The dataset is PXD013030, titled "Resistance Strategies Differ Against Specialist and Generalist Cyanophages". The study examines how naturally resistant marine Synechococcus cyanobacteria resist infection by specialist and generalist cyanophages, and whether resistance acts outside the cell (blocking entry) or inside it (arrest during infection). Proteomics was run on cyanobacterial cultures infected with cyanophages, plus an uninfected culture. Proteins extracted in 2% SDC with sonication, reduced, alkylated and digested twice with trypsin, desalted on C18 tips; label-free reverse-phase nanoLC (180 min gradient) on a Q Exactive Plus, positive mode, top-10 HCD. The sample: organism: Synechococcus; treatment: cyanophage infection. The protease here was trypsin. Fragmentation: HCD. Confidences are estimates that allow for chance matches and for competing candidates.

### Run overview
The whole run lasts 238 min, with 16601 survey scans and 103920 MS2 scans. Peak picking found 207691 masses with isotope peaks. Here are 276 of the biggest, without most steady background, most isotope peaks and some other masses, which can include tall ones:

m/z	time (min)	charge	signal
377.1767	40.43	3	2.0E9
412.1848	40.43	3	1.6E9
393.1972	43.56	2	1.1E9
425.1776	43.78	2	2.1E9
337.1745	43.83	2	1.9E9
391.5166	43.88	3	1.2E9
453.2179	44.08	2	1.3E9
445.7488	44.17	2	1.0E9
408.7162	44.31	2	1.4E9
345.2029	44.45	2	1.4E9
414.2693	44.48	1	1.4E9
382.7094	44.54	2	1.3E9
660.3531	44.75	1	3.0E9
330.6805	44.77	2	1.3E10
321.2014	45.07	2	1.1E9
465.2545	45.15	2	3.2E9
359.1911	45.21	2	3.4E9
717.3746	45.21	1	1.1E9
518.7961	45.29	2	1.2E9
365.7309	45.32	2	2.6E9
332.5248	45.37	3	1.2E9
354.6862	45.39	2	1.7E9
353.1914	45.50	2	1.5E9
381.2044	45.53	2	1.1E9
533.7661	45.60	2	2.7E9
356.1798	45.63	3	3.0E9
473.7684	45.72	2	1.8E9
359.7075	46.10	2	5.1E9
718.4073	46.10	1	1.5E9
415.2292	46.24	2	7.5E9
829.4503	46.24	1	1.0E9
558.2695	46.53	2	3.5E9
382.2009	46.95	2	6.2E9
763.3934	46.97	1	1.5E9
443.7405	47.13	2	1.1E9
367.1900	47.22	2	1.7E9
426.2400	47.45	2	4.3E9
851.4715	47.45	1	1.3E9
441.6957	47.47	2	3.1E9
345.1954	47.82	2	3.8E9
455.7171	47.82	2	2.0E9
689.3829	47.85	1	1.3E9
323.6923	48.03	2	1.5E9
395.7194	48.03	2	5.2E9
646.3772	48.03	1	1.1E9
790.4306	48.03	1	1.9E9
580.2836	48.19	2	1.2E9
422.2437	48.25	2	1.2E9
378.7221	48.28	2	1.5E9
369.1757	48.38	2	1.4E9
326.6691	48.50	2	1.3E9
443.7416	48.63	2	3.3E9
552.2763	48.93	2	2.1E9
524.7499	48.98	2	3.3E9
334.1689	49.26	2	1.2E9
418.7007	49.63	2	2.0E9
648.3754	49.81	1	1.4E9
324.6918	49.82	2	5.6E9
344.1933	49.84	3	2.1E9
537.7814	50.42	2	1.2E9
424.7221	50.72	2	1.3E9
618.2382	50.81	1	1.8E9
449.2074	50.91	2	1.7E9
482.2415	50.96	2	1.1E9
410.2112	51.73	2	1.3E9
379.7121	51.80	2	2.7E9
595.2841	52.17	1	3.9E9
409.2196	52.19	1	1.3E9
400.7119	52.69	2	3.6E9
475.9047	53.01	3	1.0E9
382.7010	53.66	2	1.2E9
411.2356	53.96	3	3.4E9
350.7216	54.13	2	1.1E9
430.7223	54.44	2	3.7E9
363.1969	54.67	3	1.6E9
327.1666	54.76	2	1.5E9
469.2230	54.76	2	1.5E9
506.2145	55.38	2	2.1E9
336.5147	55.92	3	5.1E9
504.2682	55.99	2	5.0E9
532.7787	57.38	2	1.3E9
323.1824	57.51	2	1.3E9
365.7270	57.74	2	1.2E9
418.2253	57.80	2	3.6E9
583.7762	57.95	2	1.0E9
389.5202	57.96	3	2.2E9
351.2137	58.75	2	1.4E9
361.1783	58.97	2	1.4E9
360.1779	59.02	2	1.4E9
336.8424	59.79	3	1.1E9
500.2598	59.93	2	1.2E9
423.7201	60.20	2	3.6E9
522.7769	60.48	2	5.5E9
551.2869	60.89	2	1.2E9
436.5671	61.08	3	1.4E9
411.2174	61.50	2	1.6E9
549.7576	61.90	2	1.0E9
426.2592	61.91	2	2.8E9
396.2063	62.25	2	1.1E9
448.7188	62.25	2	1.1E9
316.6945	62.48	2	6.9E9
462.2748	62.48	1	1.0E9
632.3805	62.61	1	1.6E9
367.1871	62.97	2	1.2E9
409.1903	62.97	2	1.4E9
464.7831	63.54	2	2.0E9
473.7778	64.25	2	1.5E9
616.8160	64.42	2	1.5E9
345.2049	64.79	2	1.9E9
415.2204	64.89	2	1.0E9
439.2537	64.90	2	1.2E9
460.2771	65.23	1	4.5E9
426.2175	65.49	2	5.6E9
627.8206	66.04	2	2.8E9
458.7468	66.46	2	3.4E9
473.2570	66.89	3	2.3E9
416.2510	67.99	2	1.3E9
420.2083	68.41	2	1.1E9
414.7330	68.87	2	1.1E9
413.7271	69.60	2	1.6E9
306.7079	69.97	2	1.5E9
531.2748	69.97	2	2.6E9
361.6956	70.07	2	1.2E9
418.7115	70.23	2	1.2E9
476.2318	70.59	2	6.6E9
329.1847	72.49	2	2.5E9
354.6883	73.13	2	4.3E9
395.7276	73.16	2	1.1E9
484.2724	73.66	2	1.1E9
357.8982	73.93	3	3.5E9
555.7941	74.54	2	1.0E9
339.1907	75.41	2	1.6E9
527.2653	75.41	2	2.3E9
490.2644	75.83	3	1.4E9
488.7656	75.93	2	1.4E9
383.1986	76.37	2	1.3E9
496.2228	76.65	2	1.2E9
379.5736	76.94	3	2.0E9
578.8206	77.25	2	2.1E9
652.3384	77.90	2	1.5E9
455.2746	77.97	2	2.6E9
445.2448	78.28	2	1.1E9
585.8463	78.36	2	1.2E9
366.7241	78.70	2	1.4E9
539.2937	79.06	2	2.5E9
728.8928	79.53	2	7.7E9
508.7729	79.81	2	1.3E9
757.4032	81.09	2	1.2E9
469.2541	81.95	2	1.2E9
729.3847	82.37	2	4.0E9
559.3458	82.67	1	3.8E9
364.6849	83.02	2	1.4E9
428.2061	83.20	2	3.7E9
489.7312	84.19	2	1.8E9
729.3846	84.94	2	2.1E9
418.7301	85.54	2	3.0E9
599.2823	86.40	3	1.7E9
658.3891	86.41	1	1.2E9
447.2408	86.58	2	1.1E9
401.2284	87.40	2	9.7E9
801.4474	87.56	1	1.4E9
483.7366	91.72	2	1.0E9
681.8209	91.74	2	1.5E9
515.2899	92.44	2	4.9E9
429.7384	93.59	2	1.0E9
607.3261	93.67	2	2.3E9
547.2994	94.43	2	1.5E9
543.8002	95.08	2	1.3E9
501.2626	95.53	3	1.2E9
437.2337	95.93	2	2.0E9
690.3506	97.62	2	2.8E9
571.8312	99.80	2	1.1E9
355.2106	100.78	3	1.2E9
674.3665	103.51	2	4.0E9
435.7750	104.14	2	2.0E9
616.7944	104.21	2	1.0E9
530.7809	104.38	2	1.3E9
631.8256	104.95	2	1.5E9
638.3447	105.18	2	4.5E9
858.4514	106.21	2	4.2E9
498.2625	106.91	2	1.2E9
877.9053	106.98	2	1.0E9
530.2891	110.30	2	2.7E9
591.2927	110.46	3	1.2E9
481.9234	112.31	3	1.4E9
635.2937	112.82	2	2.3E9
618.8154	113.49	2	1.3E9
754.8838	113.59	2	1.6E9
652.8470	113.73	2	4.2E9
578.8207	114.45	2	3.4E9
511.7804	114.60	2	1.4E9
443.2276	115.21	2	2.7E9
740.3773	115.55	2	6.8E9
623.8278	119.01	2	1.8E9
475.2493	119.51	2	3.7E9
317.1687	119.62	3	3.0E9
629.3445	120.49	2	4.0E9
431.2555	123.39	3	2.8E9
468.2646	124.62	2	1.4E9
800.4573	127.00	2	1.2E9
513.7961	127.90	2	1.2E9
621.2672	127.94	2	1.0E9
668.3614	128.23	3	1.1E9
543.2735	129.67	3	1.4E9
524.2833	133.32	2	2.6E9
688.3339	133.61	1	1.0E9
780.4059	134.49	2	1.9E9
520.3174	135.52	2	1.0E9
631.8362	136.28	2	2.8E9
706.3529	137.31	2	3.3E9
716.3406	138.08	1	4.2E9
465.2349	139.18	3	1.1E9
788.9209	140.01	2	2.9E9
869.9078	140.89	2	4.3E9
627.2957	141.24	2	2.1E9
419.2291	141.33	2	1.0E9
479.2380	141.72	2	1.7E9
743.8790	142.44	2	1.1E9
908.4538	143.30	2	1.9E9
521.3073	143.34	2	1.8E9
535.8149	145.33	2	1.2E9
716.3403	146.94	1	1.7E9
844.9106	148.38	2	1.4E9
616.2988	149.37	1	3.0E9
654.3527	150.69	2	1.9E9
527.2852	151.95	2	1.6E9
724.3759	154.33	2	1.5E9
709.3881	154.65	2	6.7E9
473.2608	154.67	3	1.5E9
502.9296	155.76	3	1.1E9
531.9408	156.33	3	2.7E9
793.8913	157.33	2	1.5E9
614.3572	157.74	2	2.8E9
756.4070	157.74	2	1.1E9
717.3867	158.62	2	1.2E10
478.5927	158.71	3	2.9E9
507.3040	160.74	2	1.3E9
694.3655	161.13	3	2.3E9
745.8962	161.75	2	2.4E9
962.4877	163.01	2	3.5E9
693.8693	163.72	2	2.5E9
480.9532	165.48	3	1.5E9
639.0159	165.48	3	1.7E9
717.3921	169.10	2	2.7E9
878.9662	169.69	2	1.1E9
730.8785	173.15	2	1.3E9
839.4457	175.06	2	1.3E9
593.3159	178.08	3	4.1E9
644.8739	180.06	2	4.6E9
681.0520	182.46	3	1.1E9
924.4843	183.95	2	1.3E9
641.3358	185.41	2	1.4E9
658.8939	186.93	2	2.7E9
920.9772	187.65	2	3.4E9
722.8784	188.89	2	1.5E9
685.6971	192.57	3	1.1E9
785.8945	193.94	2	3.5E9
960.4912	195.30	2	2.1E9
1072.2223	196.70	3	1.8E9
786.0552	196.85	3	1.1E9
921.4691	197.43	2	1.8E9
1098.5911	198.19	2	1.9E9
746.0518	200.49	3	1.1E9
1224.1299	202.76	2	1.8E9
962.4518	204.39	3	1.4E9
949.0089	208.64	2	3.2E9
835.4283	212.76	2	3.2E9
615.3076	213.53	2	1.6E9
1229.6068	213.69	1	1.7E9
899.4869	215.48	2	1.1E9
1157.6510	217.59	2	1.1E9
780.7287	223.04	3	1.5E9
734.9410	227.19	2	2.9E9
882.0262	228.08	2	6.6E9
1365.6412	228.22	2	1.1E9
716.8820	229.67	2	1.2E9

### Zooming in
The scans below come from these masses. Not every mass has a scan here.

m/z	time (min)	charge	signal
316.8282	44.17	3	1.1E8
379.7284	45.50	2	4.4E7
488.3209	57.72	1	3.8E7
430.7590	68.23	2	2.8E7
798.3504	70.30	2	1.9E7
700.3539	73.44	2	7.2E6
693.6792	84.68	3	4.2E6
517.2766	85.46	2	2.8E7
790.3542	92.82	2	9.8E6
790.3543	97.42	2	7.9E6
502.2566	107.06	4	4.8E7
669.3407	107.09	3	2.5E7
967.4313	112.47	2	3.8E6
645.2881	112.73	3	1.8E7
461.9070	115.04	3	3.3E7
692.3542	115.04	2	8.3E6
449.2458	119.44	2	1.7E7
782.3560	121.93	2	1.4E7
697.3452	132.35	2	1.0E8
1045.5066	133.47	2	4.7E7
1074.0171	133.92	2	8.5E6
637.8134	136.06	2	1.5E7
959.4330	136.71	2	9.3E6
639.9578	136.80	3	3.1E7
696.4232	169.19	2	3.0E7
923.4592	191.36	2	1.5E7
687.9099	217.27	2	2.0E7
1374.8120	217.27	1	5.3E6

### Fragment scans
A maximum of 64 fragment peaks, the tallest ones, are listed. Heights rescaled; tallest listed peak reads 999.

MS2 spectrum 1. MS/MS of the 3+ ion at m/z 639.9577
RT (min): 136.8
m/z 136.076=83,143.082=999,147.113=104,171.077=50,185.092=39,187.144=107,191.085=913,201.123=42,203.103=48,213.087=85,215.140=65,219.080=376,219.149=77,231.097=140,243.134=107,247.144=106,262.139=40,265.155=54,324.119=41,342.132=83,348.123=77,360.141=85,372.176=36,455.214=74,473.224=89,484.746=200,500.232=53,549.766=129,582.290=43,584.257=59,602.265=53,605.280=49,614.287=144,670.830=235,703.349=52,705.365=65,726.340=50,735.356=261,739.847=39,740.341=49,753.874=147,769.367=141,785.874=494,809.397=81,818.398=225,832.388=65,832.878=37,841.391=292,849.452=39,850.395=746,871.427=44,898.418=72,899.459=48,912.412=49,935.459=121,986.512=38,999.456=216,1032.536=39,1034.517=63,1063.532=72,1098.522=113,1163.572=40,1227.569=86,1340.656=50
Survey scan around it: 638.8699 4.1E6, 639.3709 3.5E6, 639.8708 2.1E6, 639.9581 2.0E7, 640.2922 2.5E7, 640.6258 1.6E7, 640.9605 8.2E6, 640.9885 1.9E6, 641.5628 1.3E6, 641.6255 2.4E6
Interpreted peaks: 147.11 [y1 +K] | 262.14 [y2 +D] | 769.37 [y6] | 999.46 [y8 +TE] | 500.23 [y8^2] | 1098.52 [y9 +V] | 549.77 [y9^2] | 1227.57 [y10 +E] | 614.29 [y10^2] | 1340.66 [y11 +L] | 670.83 [y11^2] | 735.36 [y12^2 +E] | 785.87 [y13^2 +T] | 850.40 [y14^2 +E] | 219.08 [b2 +SM] | 348.12 [b3 +E] | 705.37 [y6-64] | 935.46 [y8-64] | 1163.57 [y10-64] | 582.29 [y10-64^2] | 605.28 [y10-18^2] | 703.35 [y12-64^2] | 726.34 [y12-18^2] | 753.87 [y13-64^2] | 818.40 [y14-64^2] | 841.39 [y14-18^2] | 191.09 [a2] | 201.12 [int(VT)] | 203.10 [int(ET-28)] | 213.09 [int(ET-18)] | 215.14 [int(EL-28)] | 231.10 [int(ET)] | 243.13 [int(EL)] | 342.13 [int(ETE-18)] | 360.14 [int(ETE)] | 372.18 [int(ELE)] | 473.22 [int(ETEL)]
ID: SMETELEVTEGM[Oxidation]RFDK
Probability correct: 99%
Lower-ranked matches: none in contention

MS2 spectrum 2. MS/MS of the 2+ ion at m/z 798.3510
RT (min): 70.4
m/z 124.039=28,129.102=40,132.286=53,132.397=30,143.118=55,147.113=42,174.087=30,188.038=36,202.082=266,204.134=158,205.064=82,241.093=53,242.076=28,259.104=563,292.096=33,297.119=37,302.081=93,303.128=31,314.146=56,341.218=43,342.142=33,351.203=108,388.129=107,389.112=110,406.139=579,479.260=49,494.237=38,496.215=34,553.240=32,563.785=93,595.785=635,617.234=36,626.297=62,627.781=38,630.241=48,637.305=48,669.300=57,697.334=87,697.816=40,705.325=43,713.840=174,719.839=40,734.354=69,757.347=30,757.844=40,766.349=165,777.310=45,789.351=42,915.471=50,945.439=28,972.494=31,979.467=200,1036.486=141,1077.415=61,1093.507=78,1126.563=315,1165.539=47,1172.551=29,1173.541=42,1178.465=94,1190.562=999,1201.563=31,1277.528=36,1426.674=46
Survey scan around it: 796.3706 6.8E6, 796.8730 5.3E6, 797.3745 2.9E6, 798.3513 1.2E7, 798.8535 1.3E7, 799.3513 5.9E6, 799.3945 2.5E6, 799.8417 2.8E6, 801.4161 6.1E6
Interpreted peaks: 147.11 [y1 +K] | 204.13 [y2 +G] | 351.20 [y3 +F] | 479.26 [y4 +Q] | 626.30 [y5 +M[Oxidation]] | 697.33 [y6 +A] | 979.47 [y9 +PGQ] | 1036.49 [y10 +G] | 1093.51 [y11 +G] | 1190.56 [y12 +P] | 595.79 [y12^2] | 669.30 [y13^2 +M[Oxidation]] | 697.82 [y14^2 +G] | 202.08 [b2 +NS] | 259.10 [b3 +G] | 406.14 [b4 +M[Oxidation]] | 617.23 [b7 +PGG] | 129.10 [y1-18] | 915.47 [y9-64] | 972.49 [y10-64] | 1126.56 [y12-64] | 1173.54 [y12-17] | 563.79 [y12-64^2] | 637.31 [y13-64^2] | 241.09 [b3-18] | 242.08 [b3-17] | 342.14 [b4-64] | 388.13 [b4-18] | 389.11 [b4-17] | 496.22 [b6-64] | 553.24 [b7-64] | 174.09 [a2] | 766.35 [precursor-64^2] | 789.35 [precursor-18^2] | 205.06 [int(GM[Oxidation])] | 292.10 [int(SGM[Oxidation])] | 494.24 [int(PGGPGQ)]
ID: NSGM[Oxidation]PGGPGQAM[Oxidation]QFGK
Probability correct: 99%
Lower-ranked matches: none in contention

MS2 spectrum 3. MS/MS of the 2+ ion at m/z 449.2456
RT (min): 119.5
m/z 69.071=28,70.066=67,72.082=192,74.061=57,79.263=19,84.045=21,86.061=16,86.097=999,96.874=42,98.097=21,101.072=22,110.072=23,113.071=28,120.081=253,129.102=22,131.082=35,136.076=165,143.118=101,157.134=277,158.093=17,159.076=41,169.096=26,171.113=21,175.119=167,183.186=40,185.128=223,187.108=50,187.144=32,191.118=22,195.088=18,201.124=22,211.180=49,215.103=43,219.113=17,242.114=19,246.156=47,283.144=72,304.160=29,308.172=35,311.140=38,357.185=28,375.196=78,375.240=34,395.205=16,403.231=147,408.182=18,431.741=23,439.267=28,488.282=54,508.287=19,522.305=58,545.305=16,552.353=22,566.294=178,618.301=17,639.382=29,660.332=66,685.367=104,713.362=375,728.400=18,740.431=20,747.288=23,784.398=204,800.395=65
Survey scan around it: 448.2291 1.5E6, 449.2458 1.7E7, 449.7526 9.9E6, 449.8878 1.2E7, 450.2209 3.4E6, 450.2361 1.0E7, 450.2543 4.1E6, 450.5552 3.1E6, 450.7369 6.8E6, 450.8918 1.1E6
Interpreted peaks: 175.12 [y1 +R] | 304.16 [y2 +E] | 403.23 [y3 +V] | 566.29 [y4 +Y] | 713.36 [y5 +F] | 357.19 [y5^2] | 784.40 [y6 +A] | 185.13 [b2 +IA] | 158.09 [y1-17] | 157.13 [a2] | 191.12 [int(AF-28)] | 219.11 [int(AF)] | 283.14 [int(FY-28)] | 311.14 [int(FY)] | 72.08 [immonium V] | 84.05 [immonium E-18] | 86.10 [immonium L/I] | 120.08 [immonium F] | 136.08 [immonium Y]
ID: IAFYVER
Probability correct: 99%
Lower-ranked matches: none in contention

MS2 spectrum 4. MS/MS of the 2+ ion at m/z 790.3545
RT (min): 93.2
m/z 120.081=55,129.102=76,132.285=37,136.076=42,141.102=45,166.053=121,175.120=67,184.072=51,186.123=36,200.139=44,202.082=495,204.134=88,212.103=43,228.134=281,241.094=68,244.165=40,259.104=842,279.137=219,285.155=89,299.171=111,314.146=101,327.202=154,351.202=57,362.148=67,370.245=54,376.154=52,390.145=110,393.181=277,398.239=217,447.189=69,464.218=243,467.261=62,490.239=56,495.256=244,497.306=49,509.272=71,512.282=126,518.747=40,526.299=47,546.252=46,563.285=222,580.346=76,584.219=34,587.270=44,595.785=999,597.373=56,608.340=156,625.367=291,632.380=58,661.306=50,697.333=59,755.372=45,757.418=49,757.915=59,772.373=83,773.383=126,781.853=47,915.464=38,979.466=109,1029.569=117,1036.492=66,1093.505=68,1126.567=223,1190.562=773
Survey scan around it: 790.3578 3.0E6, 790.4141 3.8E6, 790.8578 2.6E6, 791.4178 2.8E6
Compared with scan 2, this peptide measures about 15.99 Da lighter. Shared peaks include that scan's y2, y3, y6, y9, y10, y11, y12 and y12^2. Shifted by that mass, divided by the ion's charge: that scan's b4 to 390.15, y13^2 to 661.31.
Interpreted peaks: 204.13 [y2 +GK] | 351.20 [y3 +F] | 697.33 [y6 +AM[Oxidation]Q] | 979.47 [y9 +PGQ] | 490.24 [y9^2] | 1036.49 [y10 +G] | 518.75 [y10^2] | 1093.51 [y11 +G] | 1190.56 [y12 +P] | 595.79 [y12^2] | 661.31 [y13^2 +M] | 202.08 [b2 +NS] | 259.10 [b3 +G] | 390.15 [b4 +M] | 129.10 [y1-18] | 186.12 [y2-18] | 915.46 [y9-64] | 1126.57 [y12-64] | 587.27 [y12-17^2] | 184.07 [b2-18] | 241.09 [b3-18] | 584.22 [b7-17] | 362.15 [a4] | 212.10 [int(PGG)] | 120.08 [immonium F]
ID: NSGMPGGPGQAM[Oxidation]QFGK
Probability correct: 99%
Lower-ranked matches: none in contention

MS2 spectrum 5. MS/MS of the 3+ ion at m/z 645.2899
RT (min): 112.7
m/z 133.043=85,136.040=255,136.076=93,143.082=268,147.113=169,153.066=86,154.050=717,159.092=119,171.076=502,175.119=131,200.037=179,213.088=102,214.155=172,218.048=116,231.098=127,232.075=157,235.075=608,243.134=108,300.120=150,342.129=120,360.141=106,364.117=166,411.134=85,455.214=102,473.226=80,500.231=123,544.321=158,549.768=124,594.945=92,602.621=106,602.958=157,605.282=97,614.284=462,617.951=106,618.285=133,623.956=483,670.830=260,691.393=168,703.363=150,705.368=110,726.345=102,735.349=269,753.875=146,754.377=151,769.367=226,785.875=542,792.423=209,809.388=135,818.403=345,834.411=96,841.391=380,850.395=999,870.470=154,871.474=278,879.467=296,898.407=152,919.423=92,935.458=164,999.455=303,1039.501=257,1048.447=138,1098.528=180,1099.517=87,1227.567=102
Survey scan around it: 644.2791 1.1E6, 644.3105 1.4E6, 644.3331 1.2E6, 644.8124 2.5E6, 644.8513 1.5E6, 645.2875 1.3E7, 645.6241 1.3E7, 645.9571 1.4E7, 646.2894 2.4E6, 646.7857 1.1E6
Against scan 1, the neutral mass is about 16.00 Da heavier. Shared peaks include that scan's y9, y9^2, y10, y10^2, y11^2, y12^2, y13^2 and y14^2. Shifted by that mass: scan 1's b2 to 235.08, b3 to 364.12.
Interpreted peaks: 147.11 [y1 +K] | 769.37 [y6] | 898.41 [y7 +E] | 999.46 [y8 +T] | 500.23 [y8^2] | 1098.53 [y9 +V] | 549.77 [y9^2] | 1227.57 [y10 +E] | 614.28 [y10^2] | 670.83 [y11^2 +L] | 735.35 [y12^2 +E] | 785.88 [y13^2 +T] | 850.40 [y14^2 +E] | 235.08 [b2 +SM[Oxidation]] | 364.12 [b3 +E] | 705.37 [y6-64] | 834.41 [y7-64] | 935.46 [y8-64] | 605.28 [y10-18^2] | 726.35 [y12-18^2] | 753.88 [y13-64^2] | 841.39 [y14-18^2] | 171.08 [b2-64] | 300.12 [b3-64] | 623.96 [precursor-64^3] | 342.13 [int(ETE-18)] | 360.14 [int(ETE)] | 473.23 [int(ETEL)] | 754.38 [y13-64^2 iso1]
ID: SM[Oxidation]ETELEVTEGM[Oxidation]RFDK
Probability correct: 99%
Lower-ranked matches: none in contention

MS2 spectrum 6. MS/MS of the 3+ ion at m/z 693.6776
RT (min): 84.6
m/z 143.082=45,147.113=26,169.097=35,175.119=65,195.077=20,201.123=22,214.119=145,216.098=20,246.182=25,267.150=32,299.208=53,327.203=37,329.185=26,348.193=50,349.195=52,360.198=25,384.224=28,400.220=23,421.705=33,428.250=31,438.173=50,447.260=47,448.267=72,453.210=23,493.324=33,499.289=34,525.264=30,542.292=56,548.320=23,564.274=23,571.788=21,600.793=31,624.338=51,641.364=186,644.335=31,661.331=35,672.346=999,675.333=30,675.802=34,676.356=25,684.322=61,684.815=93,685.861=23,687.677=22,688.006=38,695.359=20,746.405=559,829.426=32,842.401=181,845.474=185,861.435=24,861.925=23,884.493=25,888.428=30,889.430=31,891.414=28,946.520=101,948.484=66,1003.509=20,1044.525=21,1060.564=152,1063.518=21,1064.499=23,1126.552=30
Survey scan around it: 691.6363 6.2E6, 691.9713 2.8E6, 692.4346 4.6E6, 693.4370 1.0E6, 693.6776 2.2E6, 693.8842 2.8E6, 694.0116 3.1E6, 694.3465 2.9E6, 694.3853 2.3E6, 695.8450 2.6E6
Interpreted peaks: 175.12 [y1 +R] | 548.32 [y4 +PLY] | 695.36 [y5 +M[Oxidation]] | 684.32 [y12^2] | 861.44 [y15^2 +PTR] | 571.79 [b10^2] | 675.80 [y12-17^2] | 829.43 [y15-64^2] | 672.35 [precursor-64^3] | 687.68 [precursor-18^3] | 688.01 [precursor-17^3]
ID: [Carbamidomethyl]-SGRPTRPGFEGGQM[Oxidation]PLYR
Probability correct: 30%
Lower-ranked matches: another sequence or form (prob. 70%)

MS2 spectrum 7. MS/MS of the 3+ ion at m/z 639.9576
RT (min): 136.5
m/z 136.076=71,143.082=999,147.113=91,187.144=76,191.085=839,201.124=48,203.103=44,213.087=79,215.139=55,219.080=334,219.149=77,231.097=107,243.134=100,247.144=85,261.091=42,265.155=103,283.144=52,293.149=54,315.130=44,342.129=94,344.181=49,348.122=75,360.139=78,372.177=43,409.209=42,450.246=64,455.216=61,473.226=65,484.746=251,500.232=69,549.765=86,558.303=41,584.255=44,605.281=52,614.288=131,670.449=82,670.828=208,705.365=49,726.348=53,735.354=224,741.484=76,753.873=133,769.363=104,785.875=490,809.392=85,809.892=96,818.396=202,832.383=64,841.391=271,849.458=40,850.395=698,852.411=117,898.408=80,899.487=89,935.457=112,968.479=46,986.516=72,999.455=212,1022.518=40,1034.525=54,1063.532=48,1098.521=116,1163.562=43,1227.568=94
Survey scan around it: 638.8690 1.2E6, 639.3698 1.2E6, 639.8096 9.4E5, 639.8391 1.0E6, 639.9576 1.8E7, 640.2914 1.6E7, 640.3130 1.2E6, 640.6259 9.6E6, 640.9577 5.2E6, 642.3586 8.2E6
Same precursor as scan 1 and at about the same time. Recurring here: that scan's y9, y9^2, y10, y10^2, y11^2, y12^2, y13^2 and y14^2.
Interpreted peaks: 147.11 [y1 +K] | 409.21 [y3 +FD] | 769.36 [y6 +GM[Oxidation]R] | 898.41 [y7 +E] | 999.46 [y8 +T] | 500.23 [y8^2] | 1098.52 [y9 +V] | 549.77 [y9^2] | 1227.57 [y10 +E] | 614.29 [y10^2] | 670.83 [y11^2 +L] | 735.35 [y12^2 +E] | 785.88 [y13^2 +T] | 850.40 [y14^2 +E] | 219.08 [b2 +SM] | 348.12 [b3 +E] | 705.37 [y6-64] | 935.46 [y8-64] | 1034.53 [y9-64] | 1163.56 [y10-64] | 605.28 [y10-18^2] | 726.35 [y12-18^2] | 753.87 [y13-64^2] | 818.40 [y14-64^2] | 841.39 [y14-18^2] | 191.09 [a2] | 201.12 [int(VT)] | 203.10 [int(ET-28)] | 213.09 [int(ET-18)] | 215.14 [int(EL-28)] | 231.10 [int(ET)] | 243.13 [int(EL)] | 261.09 [int(ME)] | 342.13 [int(ETE-18)] | 344.18 [int(TEL)] | 360.14 [int(ETE)] | 372.18 [int(ELE)] | 473.23 [int(ETEL)]
ID: SMETELEVTEGM[Oxidation]RFDK
Probability correct: 99%
Lower-ranked matches: none in contention

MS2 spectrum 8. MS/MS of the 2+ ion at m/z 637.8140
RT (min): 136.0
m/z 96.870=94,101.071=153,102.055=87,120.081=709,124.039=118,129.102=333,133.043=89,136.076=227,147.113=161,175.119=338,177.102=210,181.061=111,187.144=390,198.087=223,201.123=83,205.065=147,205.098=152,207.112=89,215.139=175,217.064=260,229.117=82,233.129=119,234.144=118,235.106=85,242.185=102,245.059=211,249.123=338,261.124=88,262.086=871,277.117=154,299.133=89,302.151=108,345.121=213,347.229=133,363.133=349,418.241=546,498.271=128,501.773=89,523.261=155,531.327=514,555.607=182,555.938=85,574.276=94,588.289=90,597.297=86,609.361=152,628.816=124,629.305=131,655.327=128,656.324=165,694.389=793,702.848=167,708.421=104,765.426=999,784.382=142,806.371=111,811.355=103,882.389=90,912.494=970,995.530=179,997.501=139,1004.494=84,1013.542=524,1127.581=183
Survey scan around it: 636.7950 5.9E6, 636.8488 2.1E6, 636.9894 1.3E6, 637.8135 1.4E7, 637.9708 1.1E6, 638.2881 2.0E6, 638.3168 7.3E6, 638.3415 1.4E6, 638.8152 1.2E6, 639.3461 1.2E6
Interpreted peaks: 175.12 [y1 +R] | 418.24 [y4 +GSV] | 531.33 [y5 +I] | 694.39 [y6 +Y] | 765.43 [y7 +A] | 912.49 [y8 +F] | 1013.54 [y9 +T] | 1127.58 [y10 +N] | 262.09 [b2 +M[Oxidation]N] | 363.13 [b3 +T] | 995.53 [y9-18] | 498.27 [y9-18^2] | 198.09 [b2-64] | 245.06 [b2-17] | 299.13 [b3-64] | 345.12 [b3-18] | 629.31 [precursor-17^2] | 207.11 [int(AY-28)] | 235.11 [int(AY)] | 249.12 [int(TF)] | 120.08 [immonium F] | 136.08 [immonium Y]
ID: M[Oxidation]NTFAYIGSVR
Probability correct: 99%
Lower-ranked matches: none in contention

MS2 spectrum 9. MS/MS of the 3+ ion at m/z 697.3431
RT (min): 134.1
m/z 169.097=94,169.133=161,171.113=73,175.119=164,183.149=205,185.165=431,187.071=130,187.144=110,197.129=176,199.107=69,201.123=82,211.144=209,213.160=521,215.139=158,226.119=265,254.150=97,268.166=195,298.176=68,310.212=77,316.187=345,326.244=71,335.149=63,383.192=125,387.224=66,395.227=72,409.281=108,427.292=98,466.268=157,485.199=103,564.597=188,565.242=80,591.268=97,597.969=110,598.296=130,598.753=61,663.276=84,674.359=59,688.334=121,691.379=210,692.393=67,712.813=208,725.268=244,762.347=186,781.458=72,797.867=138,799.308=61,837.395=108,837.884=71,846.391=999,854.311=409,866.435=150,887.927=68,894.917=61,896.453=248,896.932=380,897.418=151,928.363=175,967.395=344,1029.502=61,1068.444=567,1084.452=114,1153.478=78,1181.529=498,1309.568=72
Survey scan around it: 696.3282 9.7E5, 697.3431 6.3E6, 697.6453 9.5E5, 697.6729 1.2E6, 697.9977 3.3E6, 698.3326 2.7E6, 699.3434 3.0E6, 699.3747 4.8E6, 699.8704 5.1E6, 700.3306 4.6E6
Interpreted peaks: 316.19 [y3 +PLS] | 387.22 [y4 +A] | 254.15 [b3 +GVP] | 1084.45 [b12] | 1309.57 [b14 +PQ] | 201.12 [y2-18] | 298.18 [y3-18]
ID: GVPQSGDGAGEEPQPTPVAPLS
Probability correct: 90%
Lower-ranked matches: none in contention
Probably mixed in: IVITLEC[Carbamidomethyl]TEC[Carbamidomethyl]R [z=2] - 175.12 [y1] | 213.16 [b2] | 326.24 [b3] | 335.15 [y2] | 427.29 [b4] | 565.24 [y4] | 725.27 [y5] | 854.31 [y6] | 967.40 [y7] | 1068.44 [y8] | 1181.53 [y9]

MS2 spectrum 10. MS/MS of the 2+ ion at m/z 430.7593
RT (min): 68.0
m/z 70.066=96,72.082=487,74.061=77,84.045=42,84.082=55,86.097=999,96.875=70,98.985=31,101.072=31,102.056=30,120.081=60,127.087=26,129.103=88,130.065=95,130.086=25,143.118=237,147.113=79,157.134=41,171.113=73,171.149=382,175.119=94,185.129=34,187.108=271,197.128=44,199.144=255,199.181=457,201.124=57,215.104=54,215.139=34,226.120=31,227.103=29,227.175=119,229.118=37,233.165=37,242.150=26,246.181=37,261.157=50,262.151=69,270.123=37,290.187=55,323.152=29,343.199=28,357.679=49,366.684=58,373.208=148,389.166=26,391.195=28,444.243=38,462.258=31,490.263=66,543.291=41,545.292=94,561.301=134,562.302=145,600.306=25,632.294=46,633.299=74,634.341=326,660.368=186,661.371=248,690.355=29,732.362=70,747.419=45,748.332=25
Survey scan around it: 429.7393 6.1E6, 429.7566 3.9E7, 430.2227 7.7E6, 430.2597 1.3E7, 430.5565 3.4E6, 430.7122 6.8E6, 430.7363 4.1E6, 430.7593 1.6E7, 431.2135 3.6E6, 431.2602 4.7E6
Interpreted peaks: 147.11 [y1 +K] | 246.18 [y2 +V] | 462.26 [y4 +SE] | 634.34 [y6 +AT] | 747.42 [y7 +I] | 227.18 [b2 +LI] | 129.10 [y1-18] | 130.09 [y1-17] | 444.24 [y4-18] | 545.29 [y5-18] | 199.18 [a2] | 157.13 [int(IA-28)] | 185.13 [int(IA)] | 201.12 [int(EV-28)] | 229.12 [int(EV)] | 373.21 [int(IATS)] | 389.17 [int(ATSE)] | 72.08 [immonium V] | 74.06 [immonium T] | 84.05 [immonium E-18] | 84.08 [immonium K-17] | 86.10 [immonium L/I] | 102.06 [immonium E]
ID: LIATSEVK
Probability correct: 95%
Lower-ranked matches: none in contention

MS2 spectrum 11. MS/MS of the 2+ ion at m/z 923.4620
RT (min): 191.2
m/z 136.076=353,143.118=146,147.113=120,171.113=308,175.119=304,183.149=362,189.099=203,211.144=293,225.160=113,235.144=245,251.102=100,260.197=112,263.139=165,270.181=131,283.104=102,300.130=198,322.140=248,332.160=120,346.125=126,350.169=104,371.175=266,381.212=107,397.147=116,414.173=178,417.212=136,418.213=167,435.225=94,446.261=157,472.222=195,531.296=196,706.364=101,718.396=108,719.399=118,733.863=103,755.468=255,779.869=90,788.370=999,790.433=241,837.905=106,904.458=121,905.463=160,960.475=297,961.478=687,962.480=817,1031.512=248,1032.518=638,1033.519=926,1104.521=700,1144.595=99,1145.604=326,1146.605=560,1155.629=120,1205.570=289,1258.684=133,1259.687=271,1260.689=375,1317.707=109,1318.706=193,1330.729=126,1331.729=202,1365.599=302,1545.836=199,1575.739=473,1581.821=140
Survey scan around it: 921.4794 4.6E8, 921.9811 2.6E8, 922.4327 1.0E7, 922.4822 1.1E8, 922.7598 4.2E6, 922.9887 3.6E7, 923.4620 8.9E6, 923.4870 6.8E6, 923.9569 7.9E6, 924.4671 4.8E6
Interpreted peaks: 147.11 [y1 +K] | 706.36 [y6] | 1104.52 [y9 +PWD] | 1205.57 [y10 +T] | 1365.60 [y11 +C[Carbamidomethyl]] | 1575.74 [y13 +PL] | 788.37 [y13^2] | 837.91 [y14^2 +V] | 171.11 [b2 +GL] | 270.18 [b3 +V] | 143.12 [a2] | 346.13 [int(DET)] | 371.18 [int(PLC[Carbamidomethyl])] | 472.22 [int(PLC[Carbamidomethyl]T)]
ID: GLVPLC[Carbamidomethyl]TPWDETSLEK selected as M+1
Probability correct: 90%
Lower-ranked matches: none in contention

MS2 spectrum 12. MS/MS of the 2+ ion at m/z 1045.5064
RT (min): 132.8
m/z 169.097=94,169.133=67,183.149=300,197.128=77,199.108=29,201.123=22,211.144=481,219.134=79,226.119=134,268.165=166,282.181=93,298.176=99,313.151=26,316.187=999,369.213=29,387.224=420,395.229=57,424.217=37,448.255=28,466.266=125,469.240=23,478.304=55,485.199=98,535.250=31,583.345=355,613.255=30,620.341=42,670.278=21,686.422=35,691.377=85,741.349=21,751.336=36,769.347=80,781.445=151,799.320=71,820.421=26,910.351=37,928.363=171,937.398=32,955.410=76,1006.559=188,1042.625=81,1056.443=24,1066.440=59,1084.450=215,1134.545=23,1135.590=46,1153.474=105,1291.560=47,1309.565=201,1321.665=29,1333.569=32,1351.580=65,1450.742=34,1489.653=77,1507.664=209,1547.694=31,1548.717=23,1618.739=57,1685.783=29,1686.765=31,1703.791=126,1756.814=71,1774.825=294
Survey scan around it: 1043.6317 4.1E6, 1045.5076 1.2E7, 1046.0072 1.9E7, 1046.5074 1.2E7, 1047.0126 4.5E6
The same neutral mass as scan 9, at another charge. Recurring here: scan 9's b12, b14, y3 and y4.
Interpreted peaks: 219.13 [y2 +LS] | 316.19 [y3 +P] | 387.22 [y4 +A] | 583.35 [y6 +PV] | 781.45 [y8 +PT] | 1006.56 [y10 +PQ] | 1135.59 [y11 +E] | 1321.67 [y13 +GE] | 469.24 [b5] | 769.35 [b9] | 955.41 [b11 +GE] | 1084.45 [b12 +E] | 1309.57 [b14 +PQ] | 1507.66 [b16 +PT] | 1703.79 [b18 +PV] | 1774.83 [b19 +A] | 201.12 [y2-18] | 298.18 [y3-18] | 369.21 [y4-18] | 751.34 [b9-18] | 937.40 [b11-18] | 1066.44 [b12-18] | 1291.56 [b14-18] | 1489.65 [b16-18] | 1685.78 [b18-18] | 1686.77 [b18-17] | 1756.81 [b19-18] | 741.35 [a9] | 169.10 [int(AP)] | 169.13 [int(VP-28)] | 183.15 [int(PL-28)] | 197.13 [int(VP)] | 199.11 [int(PT)] | 211.14 [int(PL)] | 226.12 [int(PQ)] | 268.17 [int(PVA)] | 282.18 [int(APL)] | 313.15 [int(PQS)] | 395.23 [int(PTPV)] | 424.22 [int(PQPT)] | 466.27 [int(PTPVA)] | 478.30 [int(PVAPL)] | 485.20 [int(PQSGD)] | 620.34 [int(PQPTPV)]
ID: GVPQSGDGAGEEPQPTPVAPLS
Probability correct: 90%
Lower-ranked matches: none in contention

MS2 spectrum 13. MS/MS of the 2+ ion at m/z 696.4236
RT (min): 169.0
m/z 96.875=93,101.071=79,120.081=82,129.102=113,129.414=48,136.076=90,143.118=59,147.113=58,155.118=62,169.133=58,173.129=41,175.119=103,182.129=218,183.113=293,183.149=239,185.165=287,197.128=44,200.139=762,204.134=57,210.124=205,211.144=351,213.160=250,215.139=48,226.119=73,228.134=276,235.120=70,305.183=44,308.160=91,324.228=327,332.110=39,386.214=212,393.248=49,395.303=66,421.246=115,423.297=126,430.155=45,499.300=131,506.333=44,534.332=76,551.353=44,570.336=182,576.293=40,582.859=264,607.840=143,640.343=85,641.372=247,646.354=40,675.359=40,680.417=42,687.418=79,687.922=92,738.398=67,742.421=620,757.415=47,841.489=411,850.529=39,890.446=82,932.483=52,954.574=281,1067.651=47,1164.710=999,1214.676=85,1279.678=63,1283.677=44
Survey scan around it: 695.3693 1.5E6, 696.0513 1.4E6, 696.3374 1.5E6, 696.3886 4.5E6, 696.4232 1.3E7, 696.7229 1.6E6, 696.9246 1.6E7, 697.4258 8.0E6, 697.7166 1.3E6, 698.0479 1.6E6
Interpreted peaks: 175.12 [y1 +R] | 386.21 [y3 +PN] | 499.30 [y4 +L] | 570.34 [y5 +A] | 641.37 [y6 +A] | 742.42 [y7 +T] | 841.49 [y8 +V] | 421.25 [y8^2] | 954.57 [y9 +L] | 1067.65 [y10 +L] | 534.33 [y10^2] | 1164.71 [y11 +P] | 582.86 [y11^2] | 228.13 [b2 +QV] | 551.35 [b5 +PLL] | 210.12 [b2-18] | 308.16 [b3-17] | 101.07 [a1] | 200.14 [a2] | 687.42 [precursor-18^2] | 169.13 [int(VP-28)] | 183.15 [int(PL-28)] | 185.17 [int(LV-28)] | 197.13 [int(VP)] | 211.14 [int(PL)] | 213.16 [int(LV)] | 324.23 [int(PLL)] | 423.30 [int(VPLL)] | 687.92 [precursor-18^2 iso1]
ID: QVPLLVTAALPNR
Probability correct: 99%
Lower-ranked matches: none in contention

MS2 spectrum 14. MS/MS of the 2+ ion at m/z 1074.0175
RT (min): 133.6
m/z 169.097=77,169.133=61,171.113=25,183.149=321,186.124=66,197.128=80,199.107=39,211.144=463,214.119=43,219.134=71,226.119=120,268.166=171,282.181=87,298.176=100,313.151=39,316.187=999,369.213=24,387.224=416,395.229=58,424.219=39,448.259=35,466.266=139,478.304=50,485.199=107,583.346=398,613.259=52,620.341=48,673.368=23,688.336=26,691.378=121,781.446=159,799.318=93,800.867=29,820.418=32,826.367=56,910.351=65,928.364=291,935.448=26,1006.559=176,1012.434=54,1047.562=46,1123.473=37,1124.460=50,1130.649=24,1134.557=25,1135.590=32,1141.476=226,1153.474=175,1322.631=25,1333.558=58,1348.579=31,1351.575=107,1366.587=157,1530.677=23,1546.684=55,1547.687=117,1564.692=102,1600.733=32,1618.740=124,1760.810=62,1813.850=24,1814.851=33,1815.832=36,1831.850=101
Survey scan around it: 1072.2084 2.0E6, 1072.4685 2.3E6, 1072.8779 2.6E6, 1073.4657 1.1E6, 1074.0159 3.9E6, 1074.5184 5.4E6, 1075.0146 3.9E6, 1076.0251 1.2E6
Interpreted peaks: no assignments
ID: unassigned

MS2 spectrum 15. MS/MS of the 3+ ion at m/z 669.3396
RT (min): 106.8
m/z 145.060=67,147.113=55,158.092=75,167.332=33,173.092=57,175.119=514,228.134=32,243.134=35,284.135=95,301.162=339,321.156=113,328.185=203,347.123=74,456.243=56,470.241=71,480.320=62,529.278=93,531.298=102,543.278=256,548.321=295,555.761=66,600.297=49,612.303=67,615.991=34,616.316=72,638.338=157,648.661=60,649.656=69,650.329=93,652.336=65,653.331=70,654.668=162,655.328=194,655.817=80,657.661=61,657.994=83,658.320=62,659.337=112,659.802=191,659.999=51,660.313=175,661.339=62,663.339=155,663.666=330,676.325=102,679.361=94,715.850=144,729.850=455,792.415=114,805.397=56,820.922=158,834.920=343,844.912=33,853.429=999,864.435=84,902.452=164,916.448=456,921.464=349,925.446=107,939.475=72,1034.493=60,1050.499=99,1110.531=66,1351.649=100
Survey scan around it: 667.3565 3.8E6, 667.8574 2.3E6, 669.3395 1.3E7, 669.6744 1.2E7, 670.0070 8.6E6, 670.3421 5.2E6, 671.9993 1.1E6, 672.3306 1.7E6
Interpreted peaks: 175.12 [y1 +R] | 548.32 [y4 +PLY] | 679.36 [y5 +M] | 864.44 [y7 +GQ] | 921.46 [y8 +G] | 1050.50 [y9 +E] | 1351.65 [y12 +PGF] | 676.33 [y12^2] | 853.43 [y15^2 +PTR] | 145.06 [b2 +SG] | 301.16 [b3 +R] | 328.19 [b6^2 +PTR] | 543.28 [b10^2] | 600.30 [b12^2 +GG] | 729.85 [b14^2 +QM] | 834.92 [b16^2 +PL] | 916.45 [b17^2 +Y] | 158.09 [y1-17] | 321.16 [y2-17] | 531.30 [y4-17] | 844.91 [y15-17^2] | 284.14 [b3-17] | 638.34 [b6-17] | 792.42 [b8-17] | 939.48 [b9-17] | 470.24 [b9-17^2] | 655.33 [b13-18^2] | 655.82 [b13-17^2] | 663.34 [precursor-18^3] | 663.67 [precursor-17^3]
ID: SGRPTRPGFEGGQMPLYR
Probability correct: 99%
Lower-ranked matches: none in contention

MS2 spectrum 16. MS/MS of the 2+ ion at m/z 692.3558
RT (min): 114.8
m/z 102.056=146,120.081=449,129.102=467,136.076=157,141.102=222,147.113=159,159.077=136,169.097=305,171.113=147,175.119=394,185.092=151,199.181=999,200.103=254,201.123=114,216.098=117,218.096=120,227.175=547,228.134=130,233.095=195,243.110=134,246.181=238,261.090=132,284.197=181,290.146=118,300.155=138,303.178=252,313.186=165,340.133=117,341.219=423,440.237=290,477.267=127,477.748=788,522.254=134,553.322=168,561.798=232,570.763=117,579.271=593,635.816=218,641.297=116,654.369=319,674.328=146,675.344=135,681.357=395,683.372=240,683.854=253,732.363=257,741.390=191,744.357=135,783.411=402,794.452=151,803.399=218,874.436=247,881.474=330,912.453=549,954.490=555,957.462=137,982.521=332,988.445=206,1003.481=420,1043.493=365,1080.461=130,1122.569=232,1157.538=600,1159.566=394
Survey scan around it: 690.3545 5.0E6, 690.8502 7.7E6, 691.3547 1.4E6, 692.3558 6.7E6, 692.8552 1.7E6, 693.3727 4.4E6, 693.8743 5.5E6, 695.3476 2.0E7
Interpreted peaks: 175.12 [y1 +R] | 303.18 [y2 +Q] | 440.24 [y3 +H] | 553.32 [y4 +L] | 654.37 [y5 +T] | 783.41 [y6 +E] | 912.45 [y7 +E] | 1043.49 [y8 +M] | 522.25 [y8^2] | 1157.54 [y9 +N] | 579.27 [y9^2] | 635.82 [y10^2 +L] | 227.18 [b2 +LL] | 341.22 [b3 +N] | 570.76 [y9-17^2] | 199.18 [a2] | 102.06 [immonium E]
ID: LLNMEETLHQR
Probability correct: 99%
Lower-ranked matches: none in contention

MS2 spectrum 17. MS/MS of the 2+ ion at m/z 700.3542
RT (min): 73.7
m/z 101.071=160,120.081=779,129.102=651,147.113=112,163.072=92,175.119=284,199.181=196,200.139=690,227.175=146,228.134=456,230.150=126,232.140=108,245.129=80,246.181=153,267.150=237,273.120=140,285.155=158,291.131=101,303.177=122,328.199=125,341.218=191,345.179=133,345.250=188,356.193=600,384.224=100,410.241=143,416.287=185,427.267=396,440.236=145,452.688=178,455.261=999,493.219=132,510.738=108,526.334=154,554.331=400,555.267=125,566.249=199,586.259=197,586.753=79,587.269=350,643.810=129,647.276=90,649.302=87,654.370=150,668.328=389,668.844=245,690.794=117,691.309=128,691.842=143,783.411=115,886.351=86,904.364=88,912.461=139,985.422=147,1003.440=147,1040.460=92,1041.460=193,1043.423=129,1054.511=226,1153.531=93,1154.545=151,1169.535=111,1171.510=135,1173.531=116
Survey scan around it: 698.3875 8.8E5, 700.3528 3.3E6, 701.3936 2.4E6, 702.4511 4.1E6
Relative to scan 16, this peptide measures about 16.00 Da heavier. Shared peaks include scan 16's b2, b3, y1, y2, y3, y5, y6 and y7. Moved by the same mass, divided by the ion's charge: that scan's y9 to 1173.53, y9^2 to 587.27, y10^2 to 643.81.
Interpreted peaks: 175.12 [y1 +R] | 303.18 [y2 +Q] | 440.24 [y3 +H] | 654.37 [y5 +TL] | 783.41 [y6 +E] | 912.46 [y7 +E] | 1173.53 [y9 +NM[Oxidation]] | 587.27 [y9^2] | 643.81 [y10^2 +L] | 227.18 [b2 +LL] | 341.22 [b3 +N] | 555.27 [y9-64^2] | 199.18 [a2] | 691.84 [precursor-17^2] | 101.07 [immonium Q]
ID: LLNM[Oxidation]EETLHQR
Probability correct: 99%
Lower-ranked matches: none in contention

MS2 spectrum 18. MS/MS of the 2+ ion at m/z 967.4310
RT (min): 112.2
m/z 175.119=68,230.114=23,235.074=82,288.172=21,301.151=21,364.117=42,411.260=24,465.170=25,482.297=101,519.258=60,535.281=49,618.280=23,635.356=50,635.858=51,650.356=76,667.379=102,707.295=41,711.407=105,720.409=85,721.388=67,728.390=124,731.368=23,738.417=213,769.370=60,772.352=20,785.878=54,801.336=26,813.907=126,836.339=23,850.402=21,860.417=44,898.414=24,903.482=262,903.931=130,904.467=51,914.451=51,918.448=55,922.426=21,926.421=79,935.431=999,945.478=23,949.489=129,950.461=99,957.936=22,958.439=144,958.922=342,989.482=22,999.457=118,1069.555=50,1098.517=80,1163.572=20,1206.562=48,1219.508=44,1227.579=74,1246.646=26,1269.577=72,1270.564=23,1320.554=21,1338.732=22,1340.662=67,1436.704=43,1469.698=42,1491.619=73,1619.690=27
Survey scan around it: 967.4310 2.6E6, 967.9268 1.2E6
The same neutral mass as scan 5, in a different charge state and at about the same time. The peaks in common include scan 5's b3, y6, y7, y8, y9, y10, y13^2 and y14^2.
Interpreted peaks: 769.37 [y6] | 898.41 [y7 +E] | 999.46 [y8 +T] | 1098.52 [y9 +V] | 1227.58 [y10 +E] | 1340.66 [y11 +L] | 1469.70 [y12 +E] | 785.88 [y13^2 +T] | 850.40 [y14^2 +E] | 235.07 [b2 +SM[Oxidation]] | 364.12 [b3 +E] | 465.17 [b4 +T] | 707.30 [b6 +EL] | 836.34 [b7 +E] | 1163.57 [y10-64] | 935.43 [precursor-64^2] | 958.44 [precursor-18^2] | 958.92 [precursor-17^2]
ID: SM[Oxidation]ETELEVTEGM[Oxidation]RFDK
Probability correct: 99%
Lower-ranked matches: none in contention

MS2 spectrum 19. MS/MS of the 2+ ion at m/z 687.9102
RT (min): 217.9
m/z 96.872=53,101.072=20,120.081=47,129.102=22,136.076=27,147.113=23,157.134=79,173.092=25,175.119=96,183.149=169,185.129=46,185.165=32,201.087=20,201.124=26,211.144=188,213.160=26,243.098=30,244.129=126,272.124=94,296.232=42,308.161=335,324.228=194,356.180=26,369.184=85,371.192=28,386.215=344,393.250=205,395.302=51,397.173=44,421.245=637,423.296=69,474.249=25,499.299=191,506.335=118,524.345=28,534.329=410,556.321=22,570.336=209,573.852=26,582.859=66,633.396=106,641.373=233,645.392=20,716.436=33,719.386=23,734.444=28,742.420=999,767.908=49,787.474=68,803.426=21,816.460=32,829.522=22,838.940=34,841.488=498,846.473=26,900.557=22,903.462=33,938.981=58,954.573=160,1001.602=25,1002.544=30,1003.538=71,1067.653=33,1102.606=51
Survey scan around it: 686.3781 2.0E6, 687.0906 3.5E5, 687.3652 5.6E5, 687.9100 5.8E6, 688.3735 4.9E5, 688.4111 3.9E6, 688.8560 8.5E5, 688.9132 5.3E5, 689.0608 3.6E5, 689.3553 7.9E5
Relative to scan 13, this peptide measures about 17.03 Da lighter. Shared peaks include scan 13's y4, y5, y6, y7, y8, y9, y10 and y11^2. Moved by the same mass: that scan's b5 to 534.33.
Interpreted peaks: 175.12 [y1 +R] | 386.22 [y3 +PN] | 499.30 [y4 +L] | 570.34 [y5 +A] | 641.37 [y6 +A] | 742.42 [y7 +T] | 841.49 [y8 +V] | 954.57 [y9 +L] | 1067.65 [y10 +L] | 582.86 [y11^2 +P] | 308.16 [b3 +[Gln->pyro-Glu]-QVP] | 421.25 [b4 +L] | 534.33 [b5 +L] | 633.40 [b6 +V] | 734.44 [b7 +T] | 369.18 [y3-17] | 573.85 [y11-18^2] | 716.44 [b7-18] | 787.47 [b8-18] | 393.25 [a4] | 506.34 [a5] | 157.13 [int(AL-28)] | 173.09 [int(TA)] | 183.15 [int(PL-28)] | 185.13 [int(AL)] | 185.17 [int(LV-28)] | 201.12 [int(VT)] | 211.14 [int(PL)] | 213.16 [int(LV)] | 244.13 [int(TAA)] | 324.23 [int(PLL)] | 423.30 [int(VPLL)] | 524.35 [int(PLLVT)] | 101.07 [immonium Q]
ID: [Gln->pyro-Glu]-QVPLLVTAALPNR
Probability correct: 99%
Lower-ranked matches: none in contention

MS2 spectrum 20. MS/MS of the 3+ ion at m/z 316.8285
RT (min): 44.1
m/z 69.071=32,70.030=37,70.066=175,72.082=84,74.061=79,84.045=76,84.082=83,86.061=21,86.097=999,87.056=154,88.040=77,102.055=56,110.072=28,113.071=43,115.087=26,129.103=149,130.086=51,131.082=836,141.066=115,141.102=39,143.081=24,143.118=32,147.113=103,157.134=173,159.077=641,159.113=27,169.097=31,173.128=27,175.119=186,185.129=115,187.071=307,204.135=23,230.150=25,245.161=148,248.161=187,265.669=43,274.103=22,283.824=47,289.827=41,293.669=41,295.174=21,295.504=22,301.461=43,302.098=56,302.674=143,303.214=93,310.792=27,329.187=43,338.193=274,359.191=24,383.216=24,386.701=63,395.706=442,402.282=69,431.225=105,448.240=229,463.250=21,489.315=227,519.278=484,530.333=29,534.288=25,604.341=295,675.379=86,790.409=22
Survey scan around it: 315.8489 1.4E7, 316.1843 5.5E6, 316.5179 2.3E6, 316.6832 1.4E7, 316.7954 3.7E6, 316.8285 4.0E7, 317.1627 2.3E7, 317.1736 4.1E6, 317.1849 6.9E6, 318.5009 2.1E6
Interpreted peaks: 175.12 [y1 +R] | 303.21 [y2 +K] | 402.28 [y3 +V] | 489.32 [y4 +S] | 245.16 [y4^2] | 604.34 [y5 +D] | 302.67 [y5^2] | 675.38 [y6 +A] | 338.19 [y6^2] | 790.41 [y7 +D] | 395.71 [y7^2] | 431.23 [y8^2 +A] | 159.08 [b2 +SA] | 274.10 [b3 +D] | 293.67 [y5-18^2] | 329.19 [y6-18^2] | 386.70 [y7-18^2] | 141.07 [b2-18] | 131.08 [a2] | 187.07 [int(AD)] | 302.10 [int(DAD)] | 72.08 [immonium V] | 84.08 [immonium K-17] | 88.04 [immonium D]
ID: SADADSVKR
Probability correct: 90%
Lower-ranked matches: none in contention

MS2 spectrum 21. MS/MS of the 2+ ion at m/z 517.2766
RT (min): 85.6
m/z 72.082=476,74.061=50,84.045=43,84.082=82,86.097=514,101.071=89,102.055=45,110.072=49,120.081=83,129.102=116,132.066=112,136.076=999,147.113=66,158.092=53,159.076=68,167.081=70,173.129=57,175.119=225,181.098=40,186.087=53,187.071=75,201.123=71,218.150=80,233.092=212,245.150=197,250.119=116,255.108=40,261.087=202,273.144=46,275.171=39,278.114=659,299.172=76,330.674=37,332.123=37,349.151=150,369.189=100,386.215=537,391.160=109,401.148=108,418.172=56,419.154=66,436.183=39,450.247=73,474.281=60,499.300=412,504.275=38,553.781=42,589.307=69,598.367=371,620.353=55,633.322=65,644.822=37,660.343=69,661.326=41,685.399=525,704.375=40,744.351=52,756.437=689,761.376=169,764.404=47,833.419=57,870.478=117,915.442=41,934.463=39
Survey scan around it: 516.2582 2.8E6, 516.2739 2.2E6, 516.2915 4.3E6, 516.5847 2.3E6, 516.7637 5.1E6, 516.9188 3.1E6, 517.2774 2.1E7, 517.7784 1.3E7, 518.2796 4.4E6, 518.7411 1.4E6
Interpreted peaks: 175.12 [y1 +R] | 386.22 [y3 +PN] | 499.30 [y4 +I] | 598.37 [y5 +V] | 685.40 [y6 +S] | 756.44 [y7 +A] | 870.48 [y8 +N] | 278.11 [b2 +YN] | 349.15 [b3 +A] | 436.18 [b4 +S] | 158.09 [y1-17] | 369.19 [y3-17] | 261.09 [b2-17] | 332.12 [b3-17] | 418.17 [b4-18] | 419.15 [b4-17] | 250.12 [a2] | 159.08 [int(AS)] | 186.09 [int(NA)] | 72.08 [immonium V] | 86.10 [immonium L/I] | 136.08 [immonium Y]
ID: YNASVIPNR
Probability correct: 99%
Lower-ranked matches: none in contention

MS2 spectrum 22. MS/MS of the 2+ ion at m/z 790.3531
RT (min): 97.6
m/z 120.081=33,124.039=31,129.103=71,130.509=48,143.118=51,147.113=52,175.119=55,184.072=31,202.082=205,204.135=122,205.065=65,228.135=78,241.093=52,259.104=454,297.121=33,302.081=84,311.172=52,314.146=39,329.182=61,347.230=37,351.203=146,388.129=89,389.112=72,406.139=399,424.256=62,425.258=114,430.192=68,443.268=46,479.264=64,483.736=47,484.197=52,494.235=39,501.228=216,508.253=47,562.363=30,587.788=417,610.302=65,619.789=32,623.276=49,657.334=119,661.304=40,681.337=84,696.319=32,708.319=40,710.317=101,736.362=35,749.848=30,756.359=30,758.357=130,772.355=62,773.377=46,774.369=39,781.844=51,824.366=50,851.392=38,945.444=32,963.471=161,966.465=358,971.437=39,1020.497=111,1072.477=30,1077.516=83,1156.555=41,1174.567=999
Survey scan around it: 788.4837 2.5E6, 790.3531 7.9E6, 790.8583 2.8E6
Same precursor as scan 4, but 4 min later. A modification may sit on another residue here, which would move the fragments between the two sites. The peaks in common include scan 4's b2, b3, y2, y3 and y13^2.
Interpreted peaks: 147.11 [y1 +K] | 204.14 [y2 +G] | 351.20 [y3 +F] | 479.26 [y4 +Q] | 610.30 [y5 +M] | 681.34 [y6 +A] | 963.47 [y9 +PGQ] | 1020.50 [y10 +G] | 1077.52 [y11 +G] | 1174.57 [y12 +P] | 587.79 [y12^2] | 661.30 [y13^2 +M[Oxidation]] | 202.08 [b2 +NS] | 259.10 [b3 +G] | 406.14 [b4 +M[Oxidation]] | 129.10 [y1-18] | 184.07 [b2-18] | 241.09 [b3-18] | 388.13 [b4-18] | 389.11 [b4-17] | 758.36 [precursor-64^2] | 781.84 [precursor-17^2] | 205.07 [int(GM[Oxidation])] | 494.24 [int(PGGPGQ)] | 120.08 [immonium F]
ID: NSGM[Oxidation]PGGPGQAMQFGK
Probability correct: 99%
Lower-ranked matches: none in contention

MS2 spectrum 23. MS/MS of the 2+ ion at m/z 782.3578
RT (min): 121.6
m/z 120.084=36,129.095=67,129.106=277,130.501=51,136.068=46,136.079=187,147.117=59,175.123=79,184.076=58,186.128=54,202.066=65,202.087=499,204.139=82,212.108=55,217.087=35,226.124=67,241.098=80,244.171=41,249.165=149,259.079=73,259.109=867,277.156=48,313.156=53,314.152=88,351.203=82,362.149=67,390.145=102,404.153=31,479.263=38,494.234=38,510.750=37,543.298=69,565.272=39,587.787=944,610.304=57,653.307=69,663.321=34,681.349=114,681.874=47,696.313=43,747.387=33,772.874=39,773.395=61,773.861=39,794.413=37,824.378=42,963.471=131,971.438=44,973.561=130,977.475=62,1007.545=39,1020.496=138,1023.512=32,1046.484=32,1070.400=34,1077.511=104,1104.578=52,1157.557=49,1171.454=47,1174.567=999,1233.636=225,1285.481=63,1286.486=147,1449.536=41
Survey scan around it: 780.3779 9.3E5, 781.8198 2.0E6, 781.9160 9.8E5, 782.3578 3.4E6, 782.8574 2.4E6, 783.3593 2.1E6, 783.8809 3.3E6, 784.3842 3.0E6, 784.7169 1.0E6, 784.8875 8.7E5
Against scan 22, the neutral mass is about 15.99 Da lighter. Shared peaks include scan 22's y3, y4, y5, y9, y10, y11, y12 and y12^2. Moved by the same mass, divided by the ion's charge: scan 22's b4 to 390.15, y13^2 to 653.31.
Interpreted peaks: 351.20 [y3 +FGK] | 479.26 [y4 +Q] | 610.30 [y5 +M] | 963.47 [y9] | 1020.50 [y10 +G] | 510.75 [y10^2] | 1077.51 [y11 +G] | 1174.57 [y12 +P] | 587.79 [y12^2] | 653.31 [y13^2 +M] | 390.15 [b4] | 362.15 [a4] | 494.23 [int(PGGPGQ)]
ID: NSGMPGGPGQAMQFGK
Probability correct: 99%
Lower-ranked matches: none in contention

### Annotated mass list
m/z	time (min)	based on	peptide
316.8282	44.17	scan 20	SADADSVKR
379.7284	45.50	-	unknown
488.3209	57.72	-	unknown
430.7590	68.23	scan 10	LIATSEVK
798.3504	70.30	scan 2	NSGM[Oxidation]PGGPGQAM[Oxidation]QFGK
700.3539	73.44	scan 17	LLNM[Oxidation]EETLHQR
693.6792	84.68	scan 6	[Carbamidomethyl]-SGRPTRPGFEGGQM[Oxidation]PLYR (only a guess)
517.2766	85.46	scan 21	YNASVIPNR
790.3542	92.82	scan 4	NSGMPGGPGQAM[Oxidation]QFGK
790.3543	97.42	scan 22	NSGM[Oxidation]PGGPGQAMQFGK
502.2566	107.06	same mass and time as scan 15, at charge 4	SGRPTRPGFEGGQMPLYR
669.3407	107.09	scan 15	SGRPTRPGFEGGQMPLYR
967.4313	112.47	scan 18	SM[Oxidation]ETELEVTEGM[Oxidation]RFDK
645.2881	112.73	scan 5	SM[Oxidation]ETELEVTEGM[Oxidation]RFDK
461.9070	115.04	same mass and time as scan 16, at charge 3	LLNMEETLHQR
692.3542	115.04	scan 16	LLNMEETLHQR
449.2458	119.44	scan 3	IAFYVER
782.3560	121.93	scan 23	NSGMPGGPGQAMQFGK
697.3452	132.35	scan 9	GVPQSGDGAGEEPQPTPVAPLS
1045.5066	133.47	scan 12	GVPQSGDGAGEEPQPTPVAPLS
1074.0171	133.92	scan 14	unknown
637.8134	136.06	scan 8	M[Oxidation]NTFAYIGSVR
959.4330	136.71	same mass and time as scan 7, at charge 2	SMETELEVTEGM[Oxidation]RFDK
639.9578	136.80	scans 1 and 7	SMETELEVTEGM[Oxidation]RFDK
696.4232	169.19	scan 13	QVPLLVTAALPNR
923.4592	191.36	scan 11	GLVPLC[Carbamidomethyl]TPWDETSLEK selected as M+1
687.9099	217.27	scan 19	[Gln->pyro-Glu]-QVPLLVTAALPNR
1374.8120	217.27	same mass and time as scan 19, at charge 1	[Gln->pyro-Glu]-QVPLLVTAALPNR